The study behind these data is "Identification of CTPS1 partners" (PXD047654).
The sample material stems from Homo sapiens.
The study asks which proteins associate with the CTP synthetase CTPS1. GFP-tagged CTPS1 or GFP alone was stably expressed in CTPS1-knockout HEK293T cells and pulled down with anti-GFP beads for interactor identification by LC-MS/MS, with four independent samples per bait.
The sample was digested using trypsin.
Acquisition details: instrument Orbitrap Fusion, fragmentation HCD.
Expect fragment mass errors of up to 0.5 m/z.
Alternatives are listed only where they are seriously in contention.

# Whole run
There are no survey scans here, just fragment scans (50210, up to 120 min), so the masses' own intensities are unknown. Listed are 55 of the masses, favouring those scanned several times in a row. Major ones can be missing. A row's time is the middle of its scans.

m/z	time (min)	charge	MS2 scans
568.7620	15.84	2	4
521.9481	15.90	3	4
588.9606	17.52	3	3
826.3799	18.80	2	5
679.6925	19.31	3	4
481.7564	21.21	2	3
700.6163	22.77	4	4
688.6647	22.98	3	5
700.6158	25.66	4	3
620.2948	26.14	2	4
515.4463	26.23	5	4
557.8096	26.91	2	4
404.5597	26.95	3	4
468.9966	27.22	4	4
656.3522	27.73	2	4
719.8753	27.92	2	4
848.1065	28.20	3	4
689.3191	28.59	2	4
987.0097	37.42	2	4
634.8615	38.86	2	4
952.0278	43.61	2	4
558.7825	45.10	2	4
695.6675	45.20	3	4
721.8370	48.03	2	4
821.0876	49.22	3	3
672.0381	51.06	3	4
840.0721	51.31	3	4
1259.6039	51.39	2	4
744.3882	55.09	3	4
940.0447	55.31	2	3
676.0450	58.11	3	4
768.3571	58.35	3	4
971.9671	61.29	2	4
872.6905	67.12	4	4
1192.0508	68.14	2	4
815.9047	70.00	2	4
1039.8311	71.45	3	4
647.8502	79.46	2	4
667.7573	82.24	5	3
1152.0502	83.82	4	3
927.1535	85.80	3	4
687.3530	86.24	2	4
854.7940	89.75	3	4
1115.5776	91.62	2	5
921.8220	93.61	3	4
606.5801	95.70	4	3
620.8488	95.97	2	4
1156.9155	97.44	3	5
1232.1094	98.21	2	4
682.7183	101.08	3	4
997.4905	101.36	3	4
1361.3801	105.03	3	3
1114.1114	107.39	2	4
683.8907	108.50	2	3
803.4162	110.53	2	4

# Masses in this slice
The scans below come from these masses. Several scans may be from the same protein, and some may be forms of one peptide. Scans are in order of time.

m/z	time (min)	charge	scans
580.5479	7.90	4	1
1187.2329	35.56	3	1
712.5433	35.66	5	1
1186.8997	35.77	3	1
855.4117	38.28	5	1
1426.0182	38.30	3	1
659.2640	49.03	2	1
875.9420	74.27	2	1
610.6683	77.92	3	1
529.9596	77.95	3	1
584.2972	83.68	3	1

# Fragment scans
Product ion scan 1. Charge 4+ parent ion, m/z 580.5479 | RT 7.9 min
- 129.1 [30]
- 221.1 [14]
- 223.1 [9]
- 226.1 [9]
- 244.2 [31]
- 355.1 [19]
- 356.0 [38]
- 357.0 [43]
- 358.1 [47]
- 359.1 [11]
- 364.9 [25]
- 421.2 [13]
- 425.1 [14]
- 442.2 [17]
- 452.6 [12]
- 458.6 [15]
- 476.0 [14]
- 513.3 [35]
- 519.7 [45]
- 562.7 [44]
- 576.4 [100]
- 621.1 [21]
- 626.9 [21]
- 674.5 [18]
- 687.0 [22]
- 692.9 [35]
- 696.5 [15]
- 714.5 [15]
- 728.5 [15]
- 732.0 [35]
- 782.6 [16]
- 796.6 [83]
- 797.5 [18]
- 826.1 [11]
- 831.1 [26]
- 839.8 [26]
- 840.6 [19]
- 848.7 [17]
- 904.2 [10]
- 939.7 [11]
Likeliest peptide: EDDRISRPHPSTAESKAPTPK
Confidence: highly likely, 90%
From: La-related protein 4 (LARP4, Q71RC2)
Fragment matches: prec-H2O^4+ = 576.4; b_14^2+ = 796.6; y_5 = 513.3; b_19^3+ = 692.9; b_13^2+ = 732.0; y_2 = 244.2; y_1-H2O = 129.1; b_15-H2O^2+ = 831.1; b_15^2+ = 839.8; y_7^2+ = 364.9; b_17^3+ = 626.9; y_4 = 442.2; b_12^2+ = 696.5; y_7 = 728.5; b_17^2+ = 939.7; b_16^2+ = 904.2; y_2-H2O = 226.1

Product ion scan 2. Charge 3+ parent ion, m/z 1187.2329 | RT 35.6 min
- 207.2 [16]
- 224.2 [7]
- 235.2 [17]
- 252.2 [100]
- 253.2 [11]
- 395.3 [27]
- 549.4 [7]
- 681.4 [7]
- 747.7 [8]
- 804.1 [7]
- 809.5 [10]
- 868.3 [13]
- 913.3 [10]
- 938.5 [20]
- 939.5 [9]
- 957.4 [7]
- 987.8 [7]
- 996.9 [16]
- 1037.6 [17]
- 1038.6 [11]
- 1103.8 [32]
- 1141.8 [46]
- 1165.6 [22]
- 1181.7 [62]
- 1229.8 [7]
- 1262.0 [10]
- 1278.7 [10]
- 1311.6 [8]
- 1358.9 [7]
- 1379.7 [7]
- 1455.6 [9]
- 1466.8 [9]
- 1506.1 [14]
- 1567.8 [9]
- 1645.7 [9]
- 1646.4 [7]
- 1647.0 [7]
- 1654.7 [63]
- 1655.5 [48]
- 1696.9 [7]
Likeliest peptide: HNPTVTGHQEQTYLQ[+0.9840]KETSTLQVEQNGDYGR
Confidence: less likely, 30%
Also possible: HNPTVTGHQ[+0.9840]EQTYLQKETSTLQVEQNGDYGR (less likely, 25%); HNPTVTGHQEQ[+0.9840]TYLQKETSTLQVEQNGDYGR (less likely, 25%); HNPTVTGHQEQTYLQKETSTLQVEQNGDYGR selected as M+1 (less likely, 10%)
From: La-related protein 4 (LARP4, Q71RC2)
Fragment matches for the first candidate: b_2 = 252.2; y_29^2+ = 1654.7; prec-H2O^3+ = 1181.7; b_20^2+ = 1141.8; y_29^3+ = 1103.8; y_3 = 395.3; y_10 = 1165.6; y_8 = 938.5; b_2-NH3 = 235.2; y_9 = 1037.6; b_17^2+ = 996.9; y_26^2+ = 1506.1; b_15^2+ = 868.3; y_9 M+1 = 1038.6; y_7 = 809.5; y_11 = 1278.7; b_22^2+ = 1262.0; y_16^2+ = 913.3; y_14 = 1567.8; y_13 = 1466.8; y_25^2+ = 1455.6; y_8 M+1 = 939.5; b_23^2+ = 1311.6; b_13^2+ = 747.7; a_2 = 224.2; y_12 = 1379.7; b_14^2+ = 804.1; y_6 = 681.4; b_5 = 549.4; y_15 = 1696.9; b_11 = 1229.8; y_23^2+ = 1358.9

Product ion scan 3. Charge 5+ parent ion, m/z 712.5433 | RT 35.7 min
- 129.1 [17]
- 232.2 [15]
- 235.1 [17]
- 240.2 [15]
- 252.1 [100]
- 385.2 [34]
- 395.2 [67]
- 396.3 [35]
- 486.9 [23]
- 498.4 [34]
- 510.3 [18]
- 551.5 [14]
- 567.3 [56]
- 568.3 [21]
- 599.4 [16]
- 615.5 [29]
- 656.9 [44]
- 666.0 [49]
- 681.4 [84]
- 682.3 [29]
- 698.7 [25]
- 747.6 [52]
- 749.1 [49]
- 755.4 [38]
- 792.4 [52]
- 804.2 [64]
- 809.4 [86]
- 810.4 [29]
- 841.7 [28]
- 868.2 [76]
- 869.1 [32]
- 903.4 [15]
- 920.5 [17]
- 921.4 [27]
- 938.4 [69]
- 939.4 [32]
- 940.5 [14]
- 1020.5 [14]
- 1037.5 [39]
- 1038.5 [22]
Likeliest peptide: HNPTVTGHQEQTYLQKETSTLQVEQNGDYGR
Confidence: almost certain, 99%
From: La-related protein 4 (LARP4, Q71RC2)
Fragment matches: b_2 = 252.1; y_7 = 809.4; y_6 = 681.4; b_15^2+ = 868.2; y_8 = 938.4; y_3 = 395.2; b_14^2+ = 804.2; y_5 = 567.3; b_13^2+ = 747.6; y_7-NH3 = 792.4; b_12^2+ = 666.0; y_9 = 1037.5; y_8 M+1 = 939.4; y_7 M+1 = 810.4; b_11^2+ = 615.5; y_6 M+1 = 682.3; b_22^3+ = 841.7; y_8-NH3 = 921.4; b_18^3+ = 698.7; b_9^2+ = 486.9; y_9 M+1 = 1038.5; y_5 M+1 = 568.3; y_4 = 510.3; b_2-NH3 = 235.1; y_8-H2O = 920.5; y_2 = 232.2; y_9-NH3 = 1020.5; b_10^2+ = 551.5

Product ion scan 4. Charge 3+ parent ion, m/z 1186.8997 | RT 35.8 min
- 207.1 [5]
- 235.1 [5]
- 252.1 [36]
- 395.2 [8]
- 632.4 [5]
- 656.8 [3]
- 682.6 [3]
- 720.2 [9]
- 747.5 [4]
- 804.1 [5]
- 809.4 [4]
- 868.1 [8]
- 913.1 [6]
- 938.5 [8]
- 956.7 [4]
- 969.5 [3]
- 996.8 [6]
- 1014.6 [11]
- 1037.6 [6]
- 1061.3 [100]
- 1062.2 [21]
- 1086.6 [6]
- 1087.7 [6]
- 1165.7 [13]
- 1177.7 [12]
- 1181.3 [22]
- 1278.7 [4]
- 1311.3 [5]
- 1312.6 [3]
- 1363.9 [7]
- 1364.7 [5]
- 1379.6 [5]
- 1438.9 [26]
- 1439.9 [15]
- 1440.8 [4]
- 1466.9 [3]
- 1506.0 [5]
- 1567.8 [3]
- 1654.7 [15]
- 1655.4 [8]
The same neutral mass as scan 3, in a different charge state and at about the same time. Shared peaks include scan 3's b_2, b_13^2+, b_14^2+, b_15^2+, y_3, y_7, y_8 and y_9.
Likeliest peptide: HNPTVTGHQEQTYLQKETSTLQVEQNGDYGR
Confidence: almost certain, 99%
From: La-related protein 4 (LARP4, Q71RC2)
Fragment matches: b_2 = 252.1; prec-H2O^3+ = 1181.3; y_29^2+ = 1654.7; y_10 or y_20^2+ = 1165.7; y_3 = 395.2; b_29-H2O^2+ = 1655.4; y_8 = 938.5; b_15^2+ = 868.1; y_9 = 1037.6; b_17^2+ = 996.8; y_16^2+ = 913.1; b_23^2+ = 1311.3; y_26^2+ = 1506.0; b_2-NH3 = 235.1; b_14^2+ = 804.1; b_6-H2O = 632.4; y_12 = 1379.6; y_11 = 1278.7; y_7 = 809.4; b_13^2+ = 747.5; y_13 = 1466.9; b_12-H2O = 1312.6; y_14 = 1567.8

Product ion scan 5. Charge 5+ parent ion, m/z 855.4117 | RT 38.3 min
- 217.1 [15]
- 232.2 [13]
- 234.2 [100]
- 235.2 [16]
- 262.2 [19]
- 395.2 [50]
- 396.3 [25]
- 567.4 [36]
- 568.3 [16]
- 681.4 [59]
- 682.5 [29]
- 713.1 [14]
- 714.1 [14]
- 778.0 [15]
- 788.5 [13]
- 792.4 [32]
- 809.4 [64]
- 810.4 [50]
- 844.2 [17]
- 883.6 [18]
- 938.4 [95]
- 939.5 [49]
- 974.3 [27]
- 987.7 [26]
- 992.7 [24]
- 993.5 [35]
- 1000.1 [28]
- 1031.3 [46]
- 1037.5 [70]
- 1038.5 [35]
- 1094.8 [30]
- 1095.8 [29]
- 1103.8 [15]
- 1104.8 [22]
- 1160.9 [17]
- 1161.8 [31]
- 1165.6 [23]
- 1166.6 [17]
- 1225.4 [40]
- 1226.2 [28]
Relative to scan 3, the neutral mass is about 714.34 Da heavier. The peaks in common include that scan's y_2, y_3, y_5, y_6, y_7, y_8 and y_9. Shifted by that mass, divided by the ion's charge: that scan's b_9^2+ to 844.2 (b_15^2+ here), b_13^2+ to 1104.8 (b_19^2+ here), b_15^2+ to 1225.4 (b_21^2+ here).
Likeliest peptide: NFPAERHNPTVTGHQEQTYLQKETSTLQVEQNGDYGR
Confidence: highly likely, 90%
From: La-related protein 4 (LARP4, Q71RC2)
Fragment matches: a_2 = 234.2; y_8 = 938.4; y_9 = 1037.5; y_7 = 809.4; y_6 = 681.4; y_3 = 395.2; y_8 M+1 = 939.5; b_21^2+ = 1225.4; y_5 = 567.4; y_9 M+1 = 1038.5; y_7-NH3 = 792.4; y_6 M+1 = 682.5; y_10 = 1165.6; b_19^2+ = 1104.8; b_2 = 262.2; b_15^2+ = 844.2; y_10 M+1 = 1166.6; y_5 M+1 = 568.3; y_2 = 232.2

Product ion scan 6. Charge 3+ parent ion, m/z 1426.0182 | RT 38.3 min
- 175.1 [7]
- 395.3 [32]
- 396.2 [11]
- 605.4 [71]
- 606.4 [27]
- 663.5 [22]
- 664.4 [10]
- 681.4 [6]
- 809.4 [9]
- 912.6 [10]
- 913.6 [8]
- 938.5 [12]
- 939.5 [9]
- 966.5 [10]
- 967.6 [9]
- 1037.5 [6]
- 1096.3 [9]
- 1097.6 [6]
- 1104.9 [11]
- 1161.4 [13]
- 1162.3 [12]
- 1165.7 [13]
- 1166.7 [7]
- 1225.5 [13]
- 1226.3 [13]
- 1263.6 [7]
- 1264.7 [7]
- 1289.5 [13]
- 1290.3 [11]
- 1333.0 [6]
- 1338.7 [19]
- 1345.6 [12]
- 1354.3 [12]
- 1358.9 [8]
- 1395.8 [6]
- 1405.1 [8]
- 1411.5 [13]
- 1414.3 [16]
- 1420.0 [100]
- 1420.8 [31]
Likeliest peptide: NFPAERHNPTVTGHQEQTYLQKETSTLQVEQNGDYGR selected as M+3
Confidence: about even, 60%
Also possible: N[+0.9840]FPAERHNPTVTGHQEQTYLQKETSTLQVEQNGDYGR selected as M+2 (less likely, 15%); NFPAERHN[+0.9840]PTVTGHQEQTYLQKETSTLQVEQNGDYGR selected as M+2 (less likely, 5%)
The extra dalton could be deamidation or an isotope peak.
From: La-related protein 4 (LARP4, Q71RC2), if the peptide is right
Fragment matches for the first candidate: y_3 = 395.3; y_6-H2O = 663.5; y_10 or y_20^2+ = 1165.7; b_22^2+ = 1289.5; b_20^2+ = 1161.4; b_21^2+ = 1225.5; y_8 = 938.5; y_3 M+1 = 396.2; b_19^2+ = 1104.9; b_8 = 966.5; y_6-H2O M+1 = 664.4; y_7 = 809.4; y_1 = 175.1; b_11 = 1263.6; y_9 = 1037.5; y_6 = 681.4

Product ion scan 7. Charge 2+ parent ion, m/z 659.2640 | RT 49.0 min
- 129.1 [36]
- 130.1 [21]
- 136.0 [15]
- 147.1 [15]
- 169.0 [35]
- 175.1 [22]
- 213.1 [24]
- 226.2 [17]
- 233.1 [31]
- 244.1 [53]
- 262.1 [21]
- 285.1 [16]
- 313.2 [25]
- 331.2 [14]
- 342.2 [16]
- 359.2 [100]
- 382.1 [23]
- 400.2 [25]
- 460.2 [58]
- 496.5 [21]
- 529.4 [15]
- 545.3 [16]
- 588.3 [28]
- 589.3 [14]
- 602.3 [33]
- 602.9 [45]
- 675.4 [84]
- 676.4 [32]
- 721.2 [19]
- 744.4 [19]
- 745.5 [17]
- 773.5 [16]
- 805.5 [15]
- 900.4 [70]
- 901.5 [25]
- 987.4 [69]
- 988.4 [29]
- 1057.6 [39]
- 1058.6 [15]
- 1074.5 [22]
Likeliest peptide: ENSYRCEECGK
Confidence: highly likely, 90%
From: Zinc finger protein 493 (ZNF493, Q6ZR52)
Fragment matches: y_8 = 987.4; b_2 = 244.1; y_1-H2O = 129.1; y_8 M+1 = 988.4; b_3-H2O = 313.2; y_9 = 1074.5; b_2-H2O = 226.2; imm Y = 136.0; y_1 = 147.1; b_3 = 331.2

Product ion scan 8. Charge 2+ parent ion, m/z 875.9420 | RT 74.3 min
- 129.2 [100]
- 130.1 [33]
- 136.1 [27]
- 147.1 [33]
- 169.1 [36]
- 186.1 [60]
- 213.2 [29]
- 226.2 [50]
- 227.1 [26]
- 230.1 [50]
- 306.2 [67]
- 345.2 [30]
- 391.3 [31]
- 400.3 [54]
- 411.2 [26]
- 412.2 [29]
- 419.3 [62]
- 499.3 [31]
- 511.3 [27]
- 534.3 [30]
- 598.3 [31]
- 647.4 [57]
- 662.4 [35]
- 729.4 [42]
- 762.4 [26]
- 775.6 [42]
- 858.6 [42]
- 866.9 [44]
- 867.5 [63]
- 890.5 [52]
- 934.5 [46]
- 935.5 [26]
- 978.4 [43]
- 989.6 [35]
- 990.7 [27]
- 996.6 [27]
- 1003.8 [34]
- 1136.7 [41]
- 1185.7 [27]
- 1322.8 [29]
Likeliest peptide: QNDAGEFVDLYVPRK
Confidence: almost certain, 99%
From: Small ribosomal subunit protein eS21 (RPS21, P63220)
Fragment matches: y_1-H2O = 129.2; y_3 = 400.3; y_7 = 890.5; b_2-NH3 = 226.2; prec-H2O^2+ = 866.9; y_6 = 775.6; y_9 = 1136.7; y_8 = 989.6; y_5 = 662.4; y_1 = 147.1; b_6-NH3 = 598.3; y_4 = 499.3; b_4-NH3 = 412.2; y_11 = 1322.8; y_8 M+1 = 990.7; imm Y = 136.1; b_7 = 762.4; b_4-H2O = 411.2

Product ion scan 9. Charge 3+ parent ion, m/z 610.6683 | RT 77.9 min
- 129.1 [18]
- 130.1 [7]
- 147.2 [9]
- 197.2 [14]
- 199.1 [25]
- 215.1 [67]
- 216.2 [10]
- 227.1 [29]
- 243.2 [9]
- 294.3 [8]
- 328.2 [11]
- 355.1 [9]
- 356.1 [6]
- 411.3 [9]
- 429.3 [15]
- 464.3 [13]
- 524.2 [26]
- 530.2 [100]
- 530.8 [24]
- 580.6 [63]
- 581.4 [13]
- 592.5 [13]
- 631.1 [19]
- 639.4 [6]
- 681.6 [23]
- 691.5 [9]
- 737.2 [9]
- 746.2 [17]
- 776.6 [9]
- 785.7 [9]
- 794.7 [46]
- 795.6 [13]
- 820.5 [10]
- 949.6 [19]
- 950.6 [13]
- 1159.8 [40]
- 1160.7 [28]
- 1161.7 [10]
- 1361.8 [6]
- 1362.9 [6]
Likeliest peptide: EIPETTPIEEVKGLFK
Confidence: almost certain, 99%
From: La-related protein 4 (LARP4, Q71RC2)
Fragment matches: y_14^3+ = 530.2; a_2 = 215.1; y_10^2+ = 580.6; y_14^2+ = 794.7; y_10 = 1159.8; y_10 M+1 = 1160.7; y_12^2+ = 681.6; y_8 = 949.6; y_11^2+ = 631.1; y_1-H2O = 129.1; y_13^2+ = 746.2; y_4 = 464.3; y_5 = 592.5; y_8 M+1 = 950.6; y_7 = 820.5; y_9^3+ = 355.1; y_6 = 691.5; b_2 = 243.2; y_1 = 147.2; y_13-H2O^2+ = 737.2; y_14-H2O^2+ = 785.7; y_2 = 294.3; y_12 M+1 = 1362.9; y_12 = 1361.8

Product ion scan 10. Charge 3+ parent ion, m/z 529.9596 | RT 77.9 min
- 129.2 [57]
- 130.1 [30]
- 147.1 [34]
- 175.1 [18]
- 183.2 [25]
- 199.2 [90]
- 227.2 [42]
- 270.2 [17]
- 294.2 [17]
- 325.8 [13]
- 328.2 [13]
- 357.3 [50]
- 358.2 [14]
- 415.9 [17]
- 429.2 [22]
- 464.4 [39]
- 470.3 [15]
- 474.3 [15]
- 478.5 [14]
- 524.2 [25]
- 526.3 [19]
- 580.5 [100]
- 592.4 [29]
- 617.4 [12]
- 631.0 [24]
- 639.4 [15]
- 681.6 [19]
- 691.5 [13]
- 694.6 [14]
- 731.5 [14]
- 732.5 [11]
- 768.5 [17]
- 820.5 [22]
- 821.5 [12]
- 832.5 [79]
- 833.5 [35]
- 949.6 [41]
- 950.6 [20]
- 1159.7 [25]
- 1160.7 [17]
Against scan 9, this peptide measures about 242.13 Da lighter. Shared peaks include that scan's y_5, y_6, y_7, y_8, y_10, y_10^2+, y_11^2+ and y_12^2+.
Likeliest peptide: PETTPIEEVKGLFK
Confidence: almost certain, 99%
From: La-related protein 4 (LARP4, Q71RC2)
Fragment matches: y_10^2+ = 580.5; a_2 = 199.2; y_1-H2O = 129.2; b_2 = 227.2; y_8 = 949.6; y_4 = 464.4; y_1 = 147.1; y_5 = 592.4; y_10 = 1159.7; prec-H2O^3+ = 524.2; y_11^2+ = 631.0; b_4 = 429.2; y_7 = 820.5; y_8 M+1 = 950.6; b_5 = 526.3; y_12^2+ = 681.6; y_2 = 294.2; b_7 = 768.5; y_10 M+1 = 1160.7; b_6 = 639.4; y_6 = 691.5; b_3 = 328.2; y_7 M+1 = 821.5

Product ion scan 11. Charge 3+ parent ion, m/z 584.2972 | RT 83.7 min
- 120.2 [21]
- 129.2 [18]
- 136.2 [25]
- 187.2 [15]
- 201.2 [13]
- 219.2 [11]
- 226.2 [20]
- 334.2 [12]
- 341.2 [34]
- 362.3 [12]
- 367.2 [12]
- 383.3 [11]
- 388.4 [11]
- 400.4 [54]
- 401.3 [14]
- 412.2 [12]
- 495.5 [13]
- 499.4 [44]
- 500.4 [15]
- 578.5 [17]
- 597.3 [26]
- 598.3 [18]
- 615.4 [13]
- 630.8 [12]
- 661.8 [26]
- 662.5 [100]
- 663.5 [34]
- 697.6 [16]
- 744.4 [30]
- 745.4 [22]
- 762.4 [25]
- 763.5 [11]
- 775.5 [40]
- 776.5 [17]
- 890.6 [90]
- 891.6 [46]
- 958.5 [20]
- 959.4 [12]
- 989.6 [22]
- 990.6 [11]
The same neutral mass as scan 8, in a different charge state, but 9 min later. Recurring here: that scan's b_7, y_3, y_4, y_5, y_6, y_7 and y_8.
Likeliest peptide: QNDAGEFVDLYVPRK
Confidence: almost certain, 99%
From: Small ribosomal subunit protein eS21 (RPS21, P63220)
Fragment matches: y_5 = 662.5; y_7 = 890.6; y_3 = 400.4; y_7 M+1 = 891.6; y_4 = 499.4; y_6 = 775.5; b_3-NH3 = 341.2; y_5 M+1 = 663.5; b_7-H2O = 744.4; y_11^2+ = 661.8; b_6-H2O = 597.3; imm Y = 136.2; b_7 = 762.4; y_8 = 989.6; imm F = 120.2; b_9-H2O = 958.5; b_2-NH3 = 226.2; y_1-H2O = 129.2; prec-H2O^3+ = 578.5; y_6 M+1 = 776.5; y_12^2+ = 697.6; y_4 M+1 = 500.4; y_3 M+1 = 401.3; b_6 = 615.4; y_8^2+ = 495.5; b_9-H2O M+1 = 959.4; b_4-NH3 = 412.2; y_6^2+ = 388.4; y_8 M+1 = 990.6; y_3-NH3 = 383.3; b_7 M+1 = 763.5

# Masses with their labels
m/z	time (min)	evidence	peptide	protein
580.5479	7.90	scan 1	EDDRISRPHPSTAESKAPTPK	LARP4
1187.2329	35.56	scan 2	HNPTVTGHQEQTYLQ[+0.9840]KETSTLQVEQNGDYGR (modification uncertain)	LARP4
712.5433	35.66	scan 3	HNPTVTGHQEQTYLQKETSTLQVEQNGDYGR	LARP4
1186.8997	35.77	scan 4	HNPTVTGHQEQTYLQKETSTLQVEQNGDYGR	LARP4
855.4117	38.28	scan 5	NFPAERHNPTVTGHQEQTYLQKETSTLQVEQNGDYGR	LARP4
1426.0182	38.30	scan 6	NFPAERHNPTVTGHQEQTYLQKETSTLQVEQNGDYGR selected as M+3 (uncertain)	LARP4, if the peptide is right
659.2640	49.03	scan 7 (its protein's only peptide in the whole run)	ENSYRCEECGK	ZNF493 (rests on one peptide)
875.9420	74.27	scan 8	QNDAGEFVDLYVPRK	RPS21
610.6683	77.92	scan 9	EIPETTPIEEVKGLFK	LARP4
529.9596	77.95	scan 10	PETTPIEEVKGLFK	LARP4
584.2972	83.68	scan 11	QNDAGEFVDLYVPRK	RPS21

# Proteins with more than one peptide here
- Scans 1, 2, 3, 4, 5, 9 and 10: 5 peptides of La-related protein 4 (LARP4, Q71RC2). These scans cover residues 205-220, 407-443 and 456-476 of its 724 residues. Scan 6 may belong here too.